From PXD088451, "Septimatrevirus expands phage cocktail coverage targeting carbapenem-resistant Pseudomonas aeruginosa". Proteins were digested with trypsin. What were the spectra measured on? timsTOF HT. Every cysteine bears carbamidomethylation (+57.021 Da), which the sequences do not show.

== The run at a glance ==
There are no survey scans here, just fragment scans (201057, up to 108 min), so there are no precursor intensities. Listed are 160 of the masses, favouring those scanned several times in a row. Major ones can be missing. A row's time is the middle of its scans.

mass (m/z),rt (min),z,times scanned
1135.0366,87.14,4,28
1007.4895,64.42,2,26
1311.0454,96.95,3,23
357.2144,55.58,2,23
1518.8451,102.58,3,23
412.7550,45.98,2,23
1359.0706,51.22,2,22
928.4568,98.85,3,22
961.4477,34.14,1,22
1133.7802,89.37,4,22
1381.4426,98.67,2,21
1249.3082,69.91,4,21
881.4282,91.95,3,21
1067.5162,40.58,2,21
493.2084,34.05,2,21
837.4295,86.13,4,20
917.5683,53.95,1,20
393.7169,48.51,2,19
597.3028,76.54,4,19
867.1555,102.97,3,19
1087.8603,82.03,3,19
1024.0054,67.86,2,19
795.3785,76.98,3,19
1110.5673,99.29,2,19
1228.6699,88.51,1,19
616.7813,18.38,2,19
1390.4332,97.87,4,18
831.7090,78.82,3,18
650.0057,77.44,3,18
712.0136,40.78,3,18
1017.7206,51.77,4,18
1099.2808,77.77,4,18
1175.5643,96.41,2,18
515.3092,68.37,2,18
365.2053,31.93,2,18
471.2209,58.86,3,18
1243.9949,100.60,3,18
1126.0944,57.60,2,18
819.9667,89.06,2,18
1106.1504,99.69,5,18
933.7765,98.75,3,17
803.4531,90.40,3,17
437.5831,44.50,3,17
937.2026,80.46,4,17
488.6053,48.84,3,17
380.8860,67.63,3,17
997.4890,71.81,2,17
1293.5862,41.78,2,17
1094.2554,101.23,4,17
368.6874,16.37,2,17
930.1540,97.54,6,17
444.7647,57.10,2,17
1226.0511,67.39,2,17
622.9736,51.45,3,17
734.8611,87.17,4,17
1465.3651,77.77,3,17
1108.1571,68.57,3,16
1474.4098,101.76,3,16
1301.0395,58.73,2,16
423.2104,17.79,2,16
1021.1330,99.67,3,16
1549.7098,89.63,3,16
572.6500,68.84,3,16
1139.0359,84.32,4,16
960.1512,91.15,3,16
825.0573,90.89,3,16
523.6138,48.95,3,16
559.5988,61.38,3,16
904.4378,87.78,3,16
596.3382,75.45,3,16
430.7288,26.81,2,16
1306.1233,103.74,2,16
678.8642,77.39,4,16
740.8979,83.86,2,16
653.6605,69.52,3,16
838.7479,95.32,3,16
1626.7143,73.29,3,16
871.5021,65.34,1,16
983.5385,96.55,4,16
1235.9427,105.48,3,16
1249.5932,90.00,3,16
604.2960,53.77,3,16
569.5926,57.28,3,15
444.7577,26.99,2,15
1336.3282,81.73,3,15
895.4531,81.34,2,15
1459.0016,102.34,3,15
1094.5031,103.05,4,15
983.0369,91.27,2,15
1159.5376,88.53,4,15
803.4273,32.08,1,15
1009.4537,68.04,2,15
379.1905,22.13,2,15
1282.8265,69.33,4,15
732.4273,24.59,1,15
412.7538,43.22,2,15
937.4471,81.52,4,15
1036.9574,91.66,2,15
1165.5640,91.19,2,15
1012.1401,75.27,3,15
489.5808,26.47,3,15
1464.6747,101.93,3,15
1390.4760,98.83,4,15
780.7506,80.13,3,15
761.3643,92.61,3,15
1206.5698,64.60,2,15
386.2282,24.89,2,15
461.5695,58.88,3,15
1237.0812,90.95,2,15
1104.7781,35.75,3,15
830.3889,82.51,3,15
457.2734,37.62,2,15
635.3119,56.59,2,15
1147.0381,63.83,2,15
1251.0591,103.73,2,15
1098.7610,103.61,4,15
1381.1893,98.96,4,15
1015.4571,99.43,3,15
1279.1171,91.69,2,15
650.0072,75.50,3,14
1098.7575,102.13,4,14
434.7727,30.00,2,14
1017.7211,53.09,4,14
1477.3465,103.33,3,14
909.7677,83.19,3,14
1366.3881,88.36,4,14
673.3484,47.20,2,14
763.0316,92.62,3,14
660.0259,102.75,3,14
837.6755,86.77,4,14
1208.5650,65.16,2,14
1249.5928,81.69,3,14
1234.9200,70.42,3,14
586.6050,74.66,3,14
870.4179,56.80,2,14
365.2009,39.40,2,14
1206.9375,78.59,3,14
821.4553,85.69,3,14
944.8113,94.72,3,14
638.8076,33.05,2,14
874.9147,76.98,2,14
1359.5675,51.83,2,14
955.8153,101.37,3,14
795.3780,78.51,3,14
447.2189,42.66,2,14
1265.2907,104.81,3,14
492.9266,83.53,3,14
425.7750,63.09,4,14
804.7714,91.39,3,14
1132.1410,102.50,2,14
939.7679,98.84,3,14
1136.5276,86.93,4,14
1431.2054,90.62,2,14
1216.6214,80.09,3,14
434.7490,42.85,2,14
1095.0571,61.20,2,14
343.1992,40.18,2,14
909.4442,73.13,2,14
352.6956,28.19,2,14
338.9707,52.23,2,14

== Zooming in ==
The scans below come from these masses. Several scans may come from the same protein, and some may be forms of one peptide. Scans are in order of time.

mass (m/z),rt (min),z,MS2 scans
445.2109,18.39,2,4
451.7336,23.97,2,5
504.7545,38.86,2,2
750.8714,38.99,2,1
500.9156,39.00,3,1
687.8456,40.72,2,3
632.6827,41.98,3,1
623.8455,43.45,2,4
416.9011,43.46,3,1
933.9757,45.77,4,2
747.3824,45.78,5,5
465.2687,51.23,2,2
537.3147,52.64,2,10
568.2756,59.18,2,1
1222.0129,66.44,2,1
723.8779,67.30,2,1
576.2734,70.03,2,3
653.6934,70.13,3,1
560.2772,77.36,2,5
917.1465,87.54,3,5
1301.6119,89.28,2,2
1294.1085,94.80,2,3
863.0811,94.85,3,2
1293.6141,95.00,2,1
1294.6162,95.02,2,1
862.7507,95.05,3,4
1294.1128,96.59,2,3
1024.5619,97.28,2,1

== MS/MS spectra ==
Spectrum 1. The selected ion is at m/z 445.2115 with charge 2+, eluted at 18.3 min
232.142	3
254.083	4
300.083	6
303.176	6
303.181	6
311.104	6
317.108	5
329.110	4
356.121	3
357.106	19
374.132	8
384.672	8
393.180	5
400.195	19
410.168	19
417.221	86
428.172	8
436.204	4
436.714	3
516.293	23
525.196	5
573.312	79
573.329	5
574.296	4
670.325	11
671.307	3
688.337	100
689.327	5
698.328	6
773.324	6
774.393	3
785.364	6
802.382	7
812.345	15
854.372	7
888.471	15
Matched peaks: 232.142 y2, 300.083 b3-NH3, 303.176 y3, 317.108 b3, 356.121 b4-H2O, 357.106 b4-NH3, 374.132 b4, 393.180 y8-NH3++, 400.195 y4-NH3, 417.221 y4, 436.204 p-H2O++, 516.293 y5, 573.312 y6, 670.325 y7-H2O, 671.307 y7-NH3, 688.337 y7, 785.364 y8-NH3, 802.382 y8
Rank 1: SNDGVNAGR - high

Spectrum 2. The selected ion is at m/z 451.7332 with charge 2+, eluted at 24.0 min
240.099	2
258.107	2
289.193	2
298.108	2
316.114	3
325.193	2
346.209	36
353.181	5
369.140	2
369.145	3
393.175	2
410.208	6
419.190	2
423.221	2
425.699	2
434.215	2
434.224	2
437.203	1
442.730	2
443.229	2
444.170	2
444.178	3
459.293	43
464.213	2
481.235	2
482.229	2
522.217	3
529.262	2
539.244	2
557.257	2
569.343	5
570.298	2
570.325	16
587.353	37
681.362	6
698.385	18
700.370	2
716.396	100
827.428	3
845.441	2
Matched peaks: 240.099 internal EQ-H2O, 258.107 internal EQ, 298.108 b3-H2O, 316.114 b3, 346.209 y4, 423.221 y8++, 442.730 p-H2O++, 444.170 b4, 459.293 y5, 529.262 a5, 539.244 b5-H2O, 557.257 b5, 570.325 y6-NH3, 587.353 y6, 698.385 y7-H2O, 716.396 y7, 827.428 y8-H2O, 845.441 y8
Rank 1: GEEQLGAAK - high

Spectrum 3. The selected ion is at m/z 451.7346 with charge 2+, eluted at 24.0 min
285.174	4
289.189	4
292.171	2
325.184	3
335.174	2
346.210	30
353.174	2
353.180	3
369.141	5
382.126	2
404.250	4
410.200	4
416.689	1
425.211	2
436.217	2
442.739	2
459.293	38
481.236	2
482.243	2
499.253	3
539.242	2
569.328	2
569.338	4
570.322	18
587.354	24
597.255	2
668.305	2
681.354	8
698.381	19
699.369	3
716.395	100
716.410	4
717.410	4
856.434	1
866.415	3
The same precursor as scan 2 and at about the same time. Shared peaks include scan 2's y4, y5, y6 and y7.
Matched peaks: 289.189 y3, 346.210 y4, 459.293 y5, 539.242 b5-H2O, 570.322 y6-NH3, 587.354 y6, 597.255 b6-NH3, 698.381 y7-H2O, 699.369 y7-NH3, 716.395 y7
Rank 1: GEEQLGAAK - high

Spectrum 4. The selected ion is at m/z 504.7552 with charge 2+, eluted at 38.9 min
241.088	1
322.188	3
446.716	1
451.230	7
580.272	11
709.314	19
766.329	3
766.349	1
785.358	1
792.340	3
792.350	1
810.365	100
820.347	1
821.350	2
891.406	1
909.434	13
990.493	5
Matched peaks: 322.188 y2, 451.230 y3, 580.272 y4, 709.314 y5, 792.350 y6-H2O, 810.365 y6, 909.434 y7
Rank 1: VVTEEEFR - high

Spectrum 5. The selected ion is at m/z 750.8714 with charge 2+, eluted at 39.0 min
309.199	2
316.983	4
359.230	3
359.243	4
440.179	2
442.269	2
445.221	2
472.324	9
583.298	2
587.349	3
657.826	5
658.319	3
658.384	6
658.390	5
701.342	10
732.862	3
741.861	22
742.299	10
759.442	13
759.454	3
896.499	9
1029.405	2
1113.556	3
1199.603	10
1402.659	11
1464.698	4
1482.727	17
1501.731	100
Matched peaks: 359.243 y3, 472.324 y4, 587.349 y5, 657.826 y12++, 658.390 y6, 701.342 y13++, 741.861 p-H2O++, 742.299 b7, 759.442 y7, 896.499 y8, 1029.405 b10, 1199.603 y11
Rank 1: VSDSSEHTADIAIR - high

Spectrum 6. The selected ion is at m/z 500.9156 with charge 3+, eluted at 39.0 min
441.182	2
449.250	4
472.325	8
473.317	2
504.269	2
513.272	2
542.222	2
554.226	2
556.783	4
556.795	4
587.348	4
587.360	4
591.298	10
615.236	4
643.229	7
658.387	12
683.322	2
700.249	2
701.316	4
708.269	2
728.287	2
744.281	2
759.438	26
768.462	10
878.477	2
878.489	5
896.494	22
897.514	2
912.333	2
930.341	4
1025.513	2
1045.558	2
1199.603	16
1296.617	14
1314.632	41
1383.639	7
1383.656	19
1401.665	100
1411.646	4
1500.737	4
Same neutral mass as scan 5, in a different charge state and at about the same time. Recurring here: that scan's y4, y5, y6, y7, y8 and y11.
Matched peaks: 472.325 y4, 504.269 y9-H2O++, 513.272 y9++, 556.783 y10++, 587.348 y5, 591.298 y11-H2O++, 658.387 y6, 759.438 y7, 878.489 y8-H2O, 896.494 y8, 1199.603 y11, 1296.617 y12-H2O, 1314.632 y12, 1383.656 y13-H2O, 1401.665 y13, 1500.737 p
Rank 1: VSDSSEHTADIAIR - high

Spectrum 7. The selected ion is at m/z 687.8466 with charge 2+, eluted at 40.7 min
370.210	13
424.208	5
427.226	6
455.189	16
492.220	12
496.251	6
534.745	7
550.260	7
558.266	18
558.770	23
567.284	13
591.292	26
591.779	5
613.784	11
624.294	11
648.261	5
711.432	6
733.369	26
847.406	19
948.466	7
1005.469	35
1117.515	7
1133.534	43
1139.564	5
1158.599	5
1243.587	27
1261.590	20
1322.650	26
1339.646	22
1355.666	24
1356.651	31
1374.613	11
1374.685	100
Matched peaks: 370.210 b3, 424.208 y8++, 427.226 b4, 492.220 y4, 558.266 y11-H2O++, 558.770 y11-NH3++, 591.292 y5, 733.369 y7, 847.406 y8, 948.466 y9, 1005.469 y10, 1133.534 y11, 1243.587 y12-H2O, 1261.590 y12, 1374.685 p
Rank 1: LQQGTNAAVDAMR - high

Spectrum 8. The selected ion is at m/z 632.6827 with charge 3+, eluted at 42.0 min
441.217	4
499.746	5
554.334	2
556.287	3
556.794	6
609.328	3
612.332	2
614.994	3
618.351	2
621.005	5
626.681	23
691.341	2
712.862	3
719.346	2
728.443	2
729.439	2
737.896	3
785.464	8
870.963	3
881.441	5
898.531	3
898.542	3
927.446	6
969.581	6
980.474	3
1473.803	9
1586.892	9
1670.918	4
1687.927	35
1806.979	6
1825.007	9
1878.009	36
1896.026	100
Matched peaks: 499.746 b9++, 556.287 b10++, 618.351 y11++, 626.681 p-H2O+++, 712.862 b13++, 728.443 y6, 785.464 y7, 898.542 y8, 927.446 b8, 969.581 y9, 980.474 b9-H2O, 1473.803 y13, 1586.892 y14, 1670.918 y15-NH3, 1687.927 y15, 1806.979 y16-H2O, 1825.007 y16, 1896.026 p
Rank 1: AHTLTHEHALGQQALLR - high

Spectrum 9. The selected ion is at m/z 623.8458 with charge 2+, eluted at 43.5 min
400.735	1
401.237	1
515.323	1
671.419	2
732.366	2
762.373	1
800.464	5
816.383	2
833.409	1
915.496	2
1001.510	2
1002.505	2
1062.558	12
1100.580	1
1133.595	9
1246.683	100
Matched peaks: 400.735 y7++, 401.237 y4-NH3, 515.323 y5, 671.419 y6, 732.366 b6, 800.464 y7, 915.496 y8, 1001.510 b9, 1002.505 b9 13C, 1062.558 y9, 1100.580 b10, 1133.595 y10, 1246.683 p
Rank 1: IAFDERPATVK - high

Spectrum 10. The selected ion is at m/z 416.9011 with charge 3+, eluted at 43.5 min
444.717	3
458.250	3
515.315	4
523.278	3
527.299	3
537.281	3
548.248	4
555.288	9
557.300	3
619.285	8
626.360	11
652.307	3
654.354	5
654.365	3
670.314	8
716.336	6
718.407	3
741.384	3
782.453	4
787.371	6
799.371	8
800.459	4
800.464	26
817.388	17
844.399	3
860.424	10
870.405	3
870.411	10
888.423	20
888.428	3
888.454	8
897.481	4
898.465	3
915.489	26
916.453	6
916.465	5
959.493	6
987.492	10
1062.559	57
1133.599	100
Matched peaks: 458.250 y8++, 515.315 y5, 548.248 internal FDER, 782.453 y7-H2O, 800.464 y7, 897.481 y8-H2O, 898.465 y8-NH3, 915.489 y8, 1062.559 y9, 1133.599 y10
Rank 1: IAFDERPATVK at M+2 - high

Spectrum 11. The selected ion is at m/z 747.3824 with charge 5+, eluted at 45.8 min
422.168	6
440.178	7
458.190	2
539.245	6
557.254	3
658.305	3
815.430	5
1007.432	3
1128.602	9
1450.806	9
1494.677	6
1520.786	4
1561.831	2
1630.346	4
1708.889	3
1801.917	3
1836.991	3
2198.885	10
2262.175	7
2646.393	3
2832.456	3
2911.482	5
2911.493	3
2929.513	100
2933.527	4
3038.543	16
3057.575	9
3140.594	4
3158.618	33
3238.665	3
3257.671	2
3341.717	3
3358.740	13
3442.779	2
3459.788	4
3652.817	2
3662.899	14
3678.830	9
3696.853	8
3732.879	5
Matched peaks: 458.190 b5-H2O, 557.254 b6-H2O, 658.305 b7-H2O, 1128.602 y10, 1450.806 y13, 1520.786 y27-NH3++, 1561.831 y14-H2O, 1708.889 y15, 1836.991 y16, 2262.175 y20, 2646.393 y23, 2832.456 y25, 2911.493 y26-H2O, 2929.513 y26, 3057.575 y27, 3140.594 y28-H2O, 3158.618 y28, 3257.671 y29, 3341.717 y30-NH3, 3358.740 y30, 3442.779 y31-NH3, 3459.788 y31, 3732.879 p
Rank 1: EGSTTVTQPADQQKPEAQKEEPPKPGSTLEQLQR - fairly high

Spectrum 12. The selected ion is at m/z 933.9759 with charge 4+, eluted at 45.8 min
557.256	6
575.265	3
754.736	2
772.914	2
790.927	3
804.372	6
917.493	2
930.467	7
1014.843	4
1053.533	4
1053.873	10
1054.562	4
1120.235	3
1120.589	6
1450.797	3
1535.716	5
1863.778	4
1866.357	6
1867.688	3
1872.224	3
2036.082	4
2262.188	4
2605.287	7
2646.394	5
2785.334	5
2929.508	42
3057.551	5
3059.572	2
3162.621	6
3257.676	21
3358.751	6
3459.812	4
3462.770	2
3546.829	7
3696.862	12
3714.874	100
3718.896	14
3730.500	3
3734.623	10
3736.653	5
The same neutral mass as scan 11, in a different charge state and at about the same time. Shared peaks include that scan's y13, y20, y23, y26, y27, y29, y30 and y31.
Matched peaks: 557.256 b6-H2O, 575.265 b6, 754.736 y20+++, 804.372 b8, 1053.533 y28+++, 1053.873 y28+++ 13C, 1120.235 y30+++, 1450.797 y13, 2036.082 y18, 2262.188 y20, 2605.287 b24, 2646.394 y23, 2929.508 y26, 3057.551 y27, 3257.676 y29, 3358.751 y30, 3459.812 y31, 3546.829 y32
Rank 1: EGSTTVTQPADQQKPEAQKEEPPKPGSTLEQLQR - fairly high

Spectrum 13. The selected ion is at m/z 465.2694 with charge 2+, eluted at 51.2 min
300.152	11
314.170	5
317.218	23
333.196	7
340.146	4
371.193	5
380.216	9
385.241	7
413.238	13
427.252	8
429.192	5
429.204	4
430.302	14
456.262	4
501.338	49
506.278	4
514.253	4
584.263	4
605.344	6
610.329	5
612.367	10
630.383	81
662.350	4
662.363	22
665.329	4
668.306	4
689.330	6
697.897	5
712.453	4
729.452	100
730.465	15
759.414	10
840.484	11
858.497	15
Matched peaks: 300.152 b3, 314.170 internal EAI, 317.218 y3, 413.238 internal VEAI, 427.252 internal EAIL, 429.204 b4, 430.302 y4, 456.262 p-H2O++, 501.338 y5, 612.367 y6-H2O, 630.383 y6, 729.452 y7, 840.484 y8-H2O, 858.497 y8
Rank 1: AEVEAILGK - high

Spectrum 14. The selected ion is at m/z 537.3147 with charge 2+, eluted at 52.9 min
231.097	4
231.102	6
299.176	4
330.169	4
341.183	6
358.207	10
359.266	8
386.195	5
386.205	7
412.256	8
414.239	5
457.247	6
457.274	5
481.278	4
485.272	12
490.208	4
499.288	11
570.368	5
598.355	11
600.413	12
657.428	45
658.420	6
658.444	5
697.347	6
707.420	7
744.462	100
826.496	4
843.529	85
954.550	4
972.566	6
Matched peaks: 231.097 b2, 330.169 b3, 359.266 y3, 600.413 y6, 657.428 y7, 697.347 b8-H2O, 744.462 y8, 826.496 y9-NH3, 843.529 y9, 954.550 y10-H2O, 972.566 y10
Rank 1: TEVSGGLAIVK - high

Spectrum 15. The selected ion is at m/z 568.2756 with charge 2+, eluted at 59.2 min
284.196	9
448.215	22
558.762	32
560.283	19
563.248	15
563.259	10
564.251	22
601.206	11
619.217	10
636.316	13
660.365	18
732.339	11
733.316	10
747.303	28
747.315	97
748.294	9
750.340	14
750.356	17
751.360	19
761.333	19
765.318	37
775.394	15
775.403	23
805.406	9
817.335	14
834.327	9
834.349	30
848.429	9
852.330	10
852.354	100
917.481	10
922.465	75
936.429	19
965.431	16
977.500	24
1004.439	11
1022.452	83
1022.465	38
Matched peaks: 284.196 b3, 448.215 y3, 563.248 y4, 619.217 internal W[Oxidation]DWD, 747.315 y5-H2O, 748.294 y5-NH3, 765.318 y5, 852.354 y6, 965.431 y7, 1004.439 y8-H2O, 1022.452 y8
Rank 1: LGLSW[Oxidation]DWDK - fairly high

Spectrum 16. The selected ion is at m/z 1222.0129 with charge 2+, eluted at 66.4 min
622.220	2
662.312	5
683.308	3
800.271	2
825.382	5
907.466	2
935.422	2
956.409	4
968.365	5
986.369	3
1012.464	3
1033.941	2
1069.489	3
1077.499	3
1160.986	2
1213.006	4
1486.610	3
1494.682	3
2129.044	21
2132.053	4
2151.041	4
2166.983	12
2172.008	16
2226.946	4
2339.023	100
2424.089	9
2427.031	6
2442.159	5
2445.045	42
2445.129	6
Matched peaks: 622.220 b5-H2O, 662.312 y7, 800.271 b6, 825.382 y8, 956.409 y9, 968.365 b8-H2O, 986.369 b8, 1033.941 y19++, 1069.489 y10, 1213.006 p-NH3++, 1486.610 b13, 2226.946 y20
Rank 1: NTCTYCSVGCGLIMYSQGDGAK at M+1 - fairly high

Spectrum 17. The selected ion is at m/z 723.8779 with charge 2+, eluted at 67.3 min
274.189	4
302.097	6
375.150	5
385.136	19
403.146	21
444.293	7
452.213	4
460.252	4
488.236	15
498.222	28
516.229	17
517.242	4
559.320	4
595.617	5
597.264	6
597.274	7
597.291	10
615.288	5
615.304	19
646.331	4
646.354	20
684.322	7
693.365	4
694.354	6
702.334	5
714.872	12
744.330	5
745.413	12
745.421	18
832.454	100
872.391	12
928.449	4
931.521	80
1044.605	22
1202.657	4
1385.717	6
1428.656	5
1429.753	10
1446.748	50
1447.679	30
Matched peaks: 274.189 y2, 302.097 b3, 375.150 a4, 385.136 b4-H2O, 403.146 b4, 444.293 y4, 488.236 a5, 498.222 b5-H2O, 516.229 b5, 559.320 y5, 597.291 b6-H2O, 615.304 b6, 646.354 y6, 684.322 b7-H2O, 702.334 b7, 714.872 p-H2O++, 745.421 y7, 832.454 y8, 931.521 y9, 1044.605 y10, 1446.748 p
Rank 1: N[Deamidated]EGTIVSVSDGIVR - high

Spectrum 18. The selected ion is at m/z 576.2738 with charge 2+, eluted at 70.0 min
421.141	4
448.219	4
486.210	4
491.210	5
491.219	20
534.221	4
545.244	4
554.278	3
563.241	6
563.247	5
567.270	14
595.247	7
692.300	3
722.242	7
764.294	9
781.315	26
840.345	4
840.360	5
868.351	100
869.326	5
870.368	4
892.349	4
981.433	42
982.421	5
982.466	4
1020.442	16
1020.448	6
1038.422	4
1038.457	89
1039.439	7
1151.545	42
Against scan 15, the neutral mass is about 16.00 Da heavier. Recurring here: that scan's y3 and y4. Moved by the same mass: scan 15's y5 to 781.315, y6 to 868.351, y7 to 981.433, y8 to 1038.457.
Matched peaks: 448.219 y3, 491.219 y7++, 534.221 internal LSW[Dioxidation]D, 545.244 y4-H2O, 563.247 y4, 567.270 p-H2O++, 764.294 y5-NH3, 781.315 y5, 868.351 y6, 981.433 y7, 1020.442 y8-H2O, 1038.457 y8, 1151.545 p
Rank 1: LGLSW[Dioxidation]DWDK - fairly high

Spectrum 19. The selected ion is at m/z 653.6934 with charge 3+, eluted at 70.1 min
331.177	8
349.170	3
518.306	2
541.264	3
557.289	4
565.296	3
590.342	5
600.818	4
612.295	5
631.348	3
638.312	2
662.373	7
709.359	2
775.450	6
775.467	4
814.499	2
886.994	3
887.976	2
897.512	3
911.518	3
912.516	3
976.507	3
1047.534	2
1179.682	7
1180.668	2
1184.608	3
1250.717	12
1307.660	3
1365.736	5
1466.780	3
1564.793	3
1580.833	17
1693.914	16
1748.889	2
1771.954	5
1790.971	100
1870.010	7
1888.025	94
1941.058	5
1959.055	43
Matched peaks: 349.170 y3, 518.306 internal PGLHL, 541.264 internal PLNTD, 590.342 y11++, 612.295 internal PLNTDA, 638.312 internal PPLNTD, 662.373 y6, 709.359 b7, 775.450 y7, 886.994 y17-H2O++, 912.516 y8, 1047.534 b11, 1179.682 y11, 1184.608 b12, 1250.717 y12, 1365.736 y13, 1466.780 y14, 1580.833 y15, 1693.914 y16, 1790.971 y17, 1870.010 y18-H2O, 1888.025 y18, 1959.055 p
Rank 1: APPLNTDAPGLHLVLTSDK - high

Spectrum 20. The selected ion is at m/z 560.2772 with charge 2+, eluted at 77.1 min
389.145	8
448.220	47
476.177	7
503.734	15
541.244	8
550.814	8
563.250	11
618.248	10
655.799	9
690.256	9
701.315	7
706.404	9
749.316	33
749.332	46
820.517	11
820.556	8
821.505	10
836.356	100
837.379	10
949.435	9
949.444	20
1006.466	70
Relative to scan 15, the neutral mass is about 16.00 Da lighter. The peaks in common include that scan's y3 and y4. Moved by the same mass: scan 15's y5 to 749.332, y6 to 836.356, y7 to 949.444, y8 to 1006.466.
Matched peaks: 389.145 internal SWD, 448.220 y3, 503.734 y8++, 563.250 y4, 749.332 y5, 836.356 y6, 949.444 y7, 1006.466 y8
Rank 1: LGLSWDWDK - high

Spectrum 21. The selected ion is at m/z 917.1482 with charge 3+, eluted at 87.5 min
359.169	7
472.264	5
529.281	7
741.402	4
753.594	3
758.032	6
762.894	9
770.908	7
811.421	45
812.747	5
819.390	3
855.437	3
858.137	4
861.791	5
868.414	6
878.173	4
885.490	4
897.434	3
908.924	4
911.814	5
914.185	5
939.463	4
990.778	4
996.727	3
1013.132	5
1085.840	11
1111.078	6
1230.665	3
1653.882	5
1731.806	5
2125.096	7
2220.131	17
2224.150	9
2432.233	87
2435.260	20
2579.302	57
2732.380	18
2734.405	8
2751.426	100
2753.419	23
Matched peaks: 529.281 b5, 770.908 y14++, 811.421 y22+++, 939.463 b17++, 1111.078 y20++, 1653.882 y15, 2432.233 y22, 2579.302 y23
Rank 1: AVFPNPNNELLPGMFVHAQLQEGVK - fairly high

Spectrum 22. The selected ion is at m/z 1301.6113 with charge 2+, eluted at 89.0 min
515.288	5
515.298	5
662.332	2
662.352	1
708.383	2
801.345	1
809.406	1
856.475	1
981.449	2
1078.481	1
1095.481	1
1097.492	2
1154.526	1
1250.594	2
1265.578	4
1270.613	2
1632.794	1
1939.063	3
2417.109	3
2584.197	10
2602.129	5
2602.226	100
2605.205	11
Matched peaks: 515.298 y5, 662.332 y6, 708.383 b6, 809.406 y7, 981.449 y9, 1078.481 y20++, 1095.481 y10, 1265.578 y12, 2602.226 p
Rank 1: VSLFFNDSDQLAGLNGDFM[Oxidation]PGVSR - fairly high

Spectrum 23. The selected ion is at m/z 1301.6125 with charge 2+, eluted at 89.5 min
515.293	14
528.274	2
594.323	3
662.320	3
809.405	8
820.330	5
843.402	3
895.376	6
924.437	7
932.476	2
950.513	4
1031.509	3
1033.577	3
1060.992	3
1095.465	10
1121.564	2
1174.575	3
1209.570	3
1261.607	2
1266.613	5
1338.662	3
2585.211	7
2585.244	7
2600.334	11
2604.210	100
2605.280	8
The same precursor as scan 22 and at about the same time. The peaks in common include that scan's y5, y6 and y7.
Matched peaks: 515.293 y5, 594.323 b5, 662.320 y6, 809.405 y7, 924.437 y8, 1266.613 b11
Rank 1: VSLFFNDSDQLAGLNGDFM[Oxidation]PGVSR - fairly high

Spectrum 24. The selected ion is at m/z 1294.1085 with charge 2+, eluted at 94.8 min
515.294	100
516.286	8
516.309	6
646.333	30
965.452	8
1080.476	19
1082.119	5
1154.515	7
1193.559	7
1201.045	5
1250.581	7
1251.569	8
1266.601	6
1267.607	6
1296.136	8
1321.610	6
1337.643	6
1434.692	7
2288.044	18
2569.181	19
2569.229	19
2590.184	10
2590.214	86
Against scan 22, the neutral mass is about 15.01 Da lighter. The peaks in common include that scan's y5. Moved by the same mass: that scan's y10 to 1080.476, y12 to 1250.581.
Matched peaks: 515.294 y5, 646.333 y6, 965.452 y9, 1080.476 y10, 1193.559 y11, 1201.045 y22++, 1250.581 y12, 1266.601 b11, 1267.607 b11 13C, 1321.610 y13, 1337.643 b12, 1434.692 y14, 2288.044 y21
Rank 1: VSLFFNDSDQLAGLN[Deamidated]GDFMPGVSR - fairly high

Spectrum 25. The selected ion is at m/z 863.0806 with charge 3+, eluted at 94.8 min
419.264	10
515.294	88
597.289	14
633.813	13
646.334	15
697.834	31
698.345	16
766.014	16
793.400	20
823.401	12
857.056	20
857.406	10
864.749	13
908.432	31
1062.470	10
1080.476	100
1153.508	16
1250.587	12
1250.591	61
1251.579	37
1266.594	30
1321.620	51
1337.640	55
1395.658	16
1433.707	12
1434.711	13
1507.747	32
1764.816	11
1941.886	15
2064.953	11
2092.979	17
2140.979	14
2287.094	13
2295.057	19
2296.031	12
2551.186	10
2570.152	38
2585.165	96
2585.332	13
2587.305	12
The same neutral mass as scan 24, in a different charge state and at about the same time. The peaks in common include scan 24's b11, b12, y5, y6, y10, y12, y13 and y14.
Matched peaks: 515.294 y5, 597.289 y11++, 646.334 y6, 793.400 y7, 823.401 b7, 857.406 p-NH3+++, 908.432 y8, 1062.470 y10-H2O, 1080.476 y10, 1153.508 b10, 1250.587 y12, 1266.594 b11, 1321.620 y13, 1337.640 b12, 1434.711 y14, 1507.747 b14, 1764.816 y17, 1941.886 b18, 2140.979 y20
Rank 1: VSLFFNDSDQLAGLN[Deamidated]GDFMPGVSR - fairly high

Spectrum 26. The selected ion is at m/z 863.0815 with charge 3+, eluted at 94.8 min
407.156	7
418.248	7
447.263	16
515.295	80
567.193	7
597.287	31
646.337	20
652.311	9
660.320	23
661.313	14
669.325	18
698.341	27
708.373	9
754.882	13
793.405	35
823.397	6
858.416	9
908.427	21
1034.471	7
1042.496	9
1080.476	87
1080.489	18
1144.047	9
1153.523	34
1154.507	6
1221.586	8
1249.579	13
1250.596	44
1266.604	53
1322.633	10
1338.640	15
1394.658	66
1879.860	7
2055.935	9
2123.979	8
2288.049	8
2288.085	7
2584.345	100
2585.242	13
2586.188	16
The same precursor as scan 25 and at about the same time. Recurring here: that scan's b11, y5, y6, y7, y8, y10, y11++ and y12.
Matched peaks: 418.248 y4, 447.263 b4, 515.295 y5, 597.287 y11++, 646.337 y6, 652.311 y13-H2O++, 661.313 y13++, 708.373 b6, 793.405 y7, 823.397 b7, 908.427 y8, 1080.476 y10, 1153.523 b10, 1249.579 b11-NH3, 1250.596 y12, 1266.604 b11, 1394.658 b13, 1879.860 y18, 2055.935 b19-NH3, 2288.049 y21
Rank 1: VSLFFNDSDQLAGLN[Deamidated]GDFMPGVSR - fairly high

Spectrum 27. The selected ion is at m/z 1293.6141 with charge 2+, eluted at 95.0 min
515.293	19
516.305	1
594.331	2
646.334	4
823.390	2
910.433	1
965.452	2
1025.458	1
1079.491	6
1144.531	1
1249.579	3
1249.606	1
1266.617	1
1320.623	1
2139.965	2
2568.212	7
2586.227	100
Against scan 24, the neutral mass is about 0.99 Da lighter. Shared peaks include that scan's b11, y5, y6 and y9. Moved by the same mass: that scan's y10 to 1079.491, y12 to 1249.606, y13 to 1320.623.
Matched peaks: 515.293 y5, 594.331 b5, 646.334 y6, 823.390 b7, 910.433 b8, 965.452 y9, 1025.458 b9, 1079.491 y10, 1249.579 b11-NH3, 1249.606 y12, 1266.617 b11, 1320.623 y13, 2139.965 y20, 2586.227 p
Rank 1: VSLFFNDSDQLAGLNGDFMPGVSR - fairly high

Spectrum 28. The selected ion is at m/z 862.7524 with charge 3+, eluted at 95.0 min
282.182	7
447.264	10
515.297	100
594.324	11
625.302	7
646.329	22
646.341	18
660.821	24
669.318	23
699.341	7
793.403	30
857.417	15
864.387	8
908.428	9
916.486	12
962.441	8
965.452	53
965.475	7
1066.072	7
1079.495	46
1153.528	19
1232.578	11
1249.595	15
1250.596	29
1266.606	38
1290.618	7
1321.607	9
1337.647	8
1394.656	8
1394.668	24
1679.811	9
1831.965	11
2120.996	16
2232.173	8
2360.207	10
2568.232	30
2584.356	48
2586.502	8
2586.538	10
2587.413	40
Same neutral mass as scan 27, in a different charge state and at about the same time. The peaks in common include that scan's b5, b11, y5, y6, y9, y10 and y12.
Matched peaks: 282.182 b3-H2O, 447.264 b4, 515.297 y5, 594.324 b5, 625.302 y12++, 646.329 y6, 660.821 y13++, 793.403 y7, 908.428 y8, 965.452 y9, 1079.495 y10, 1153.528 b10, 1232.578 y12-NH3, 1249.595 y12, 1266.606 b11, 1337.647 b12, 1394.656 b13
Rank 1: VSLFFNDSDQLAGLNGDFMPGVSR - high

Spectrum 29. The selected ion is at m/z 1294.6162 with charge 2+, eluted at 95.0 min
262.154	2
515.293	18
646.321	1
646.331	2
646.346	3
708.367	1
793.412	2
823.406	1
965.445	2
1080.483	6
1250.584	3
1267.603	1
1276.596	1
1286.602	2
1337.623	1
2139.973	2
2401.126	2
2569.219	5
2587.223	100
Matched peaks: 262.154 y2, 515.293 y5, 646.331 y6, 708.367 b6, 793.412 y7, 823.406 b7, 965.445 y9, 1080.483 y10, 1250.584 y12, 1337.623 b12, 2401.126 y22, 2587.223 p
Rank 1: VSLFFNDSDQLAGLN[Deamidated]GDFMPGVSR at M+1 - fairly high

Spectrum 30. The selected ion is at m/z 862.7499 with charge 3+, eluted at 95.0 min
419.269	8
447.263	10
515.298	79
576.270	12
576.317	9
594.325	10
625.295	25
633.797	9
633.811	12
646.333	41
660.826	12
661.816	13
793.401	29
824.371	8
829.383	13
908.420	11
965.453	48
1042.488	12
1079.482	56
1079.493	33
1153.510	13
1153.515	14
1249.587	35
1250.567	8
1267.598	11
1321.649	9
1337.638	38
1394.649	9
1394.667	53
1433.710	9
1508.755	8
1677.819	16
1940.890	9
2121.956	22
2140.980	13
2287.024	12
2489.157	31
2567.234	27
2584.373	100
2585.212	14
Same precursor as scan 28 and at about the same time. Shared peaks include scan 28's y6, y7, y8, y9, y10, y12, y12++ and y13++.
Matched peaks: 447.263 b4, 515.298 y5, 576.317 b5-H2O, 594.325 b5, 625.295 y12++, 646.333 y6, 660.826 y13++, 793.401 y7, 908.420 y8, 965.453 y9, 1079.493 y10, 1153.515 b10, 1249.587 y12, 1337.638 b12, 1394.667 b13, 1433.710 y14, 1940.890 b18, 2121.956 y20-H2O, 2287.024 y21
Rank 1: VSLFFNDSDQLAGLNGDFMPGVSR - high

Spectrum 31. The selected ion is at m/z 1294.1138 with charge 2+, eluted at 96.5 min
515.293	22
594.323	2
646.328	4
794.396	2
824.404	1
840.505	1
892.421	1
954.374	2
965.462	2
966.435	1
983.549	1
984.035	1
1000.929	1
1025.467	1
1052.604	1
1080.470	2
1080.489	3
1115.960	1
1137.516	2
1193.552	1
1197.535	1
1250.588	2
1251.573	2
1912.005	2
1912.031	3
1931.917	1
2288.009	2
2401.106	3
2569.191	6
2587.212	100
Same neutral mass as scan 25, in a different charge state, but 2 min later. The peaks in common include that scan's y5, y6, y10 and y12.
Matched peaks: 515.293 y5, 594.323 b5, 646.328 y6, 892.421 b8-H2O, 965.462 y9, 1025.467 b9, 1080.470 y10, 1193.552 y11, 1250.588 y12, 2288.009 y21, 2401.106 y22, 2587.212 p
Rank 1: VSLFFNDSDQLAGLN[Deamidated]GDFMPGVSR - low

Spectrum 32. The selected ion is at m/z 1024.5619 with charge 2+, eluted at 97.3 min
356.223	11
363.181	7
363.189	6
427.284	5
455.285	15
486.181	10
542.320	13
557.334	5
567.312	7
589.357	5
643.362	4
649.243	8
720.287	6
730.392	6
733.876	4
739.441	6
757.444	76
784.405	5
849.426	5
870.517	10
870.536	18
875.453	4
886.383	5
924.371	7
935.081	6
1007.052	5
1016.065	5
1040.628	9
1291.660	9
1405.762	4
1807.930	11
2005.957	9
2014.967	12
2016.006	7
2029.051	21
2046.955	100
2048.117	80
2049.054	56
Matched peaks: 356.223 b3, 363.189 y3, 455.285 b4, 542.320 b5, 589.357 y5, 643.362 b6, 730.392 b7, 739.441 y7-H2O, 757.444 y7, 870.536 y8, 875.453 b8-H2O, 1016.065 p-NH3++, 1040.628 y10, 1291.660 b12, 1405.762 y13, 2048.117 p
Rank 1: LELVSTSYDGIIPALLTDK - high

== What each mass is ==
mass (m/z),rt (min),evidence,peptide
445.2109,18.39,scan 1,SNDGVNAGR
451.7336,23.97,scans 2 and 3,GEEQLGAAK
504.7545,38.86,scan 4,VVTEEEFR
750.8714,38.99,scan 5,VSDSSEHTADIAIR
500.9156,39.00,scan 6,VSDSSEHTADIAIR
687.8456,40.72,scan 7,LQQGTNAAVDAMR
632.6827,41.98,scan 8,AHTLTHEHALGQQALLR
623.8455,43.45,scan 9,IAFDERPATVK
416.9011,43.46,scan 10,IAFDERPATVK at M+2
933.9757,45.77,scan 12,EGSTTVTQPADQQKPEAQKEEPPKPGSTLEQLQR
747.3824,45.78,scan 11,EGSTTVTQPADQQKPEAQKEEPPKPGSTLEQLQR
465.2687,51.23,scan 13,AEVEAILGK
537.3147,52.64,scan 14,TEVSGGLAIVK
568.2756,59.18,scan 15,LGLSW[Oxidation]DWDK
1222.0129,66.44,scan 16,NTCTYCSVGCGLIMYSQGDGAK at M+1
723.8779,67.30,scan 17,N[Deamidated]EGTIVSVSDGIVR
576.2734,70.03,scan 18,LGLSW[Dioxidation]DWDK
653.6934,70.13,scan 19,APPLNTDAPGLHLVLTSDK
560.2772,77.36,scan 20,LGLSWDWDK
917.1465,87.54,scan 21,AVFPNPNNELLPGMFVHAQLQEGVK
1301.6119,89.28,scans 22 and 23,VSLFFNDSDQLAGLNGDFM[Oxidation]PGVSR
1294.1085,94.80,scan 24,VSLFFNDSDQLAGLN[Deamidated]GDFMPGVSR
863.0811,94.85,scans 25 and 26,VSLFFNDSDQLAGLN[Deamidated]GDFMPGVSR
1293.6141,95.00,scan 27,VSLFFNDSDQLAGLNGDFMPGVSR
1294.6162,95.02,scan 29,VSLFFNDSDQLAGLN[Deamidated]GDFMPGVSR at M+1
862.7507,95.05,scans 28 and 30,VSLFFNDSDQLAGLNGDFMPGVSR
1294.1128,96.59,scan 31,VSLFFNDSDQLAGLN[Deamidated]GDFMPGVSR (uncertain)
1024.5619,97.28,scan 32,LELVSTSYDGIIPALLTDK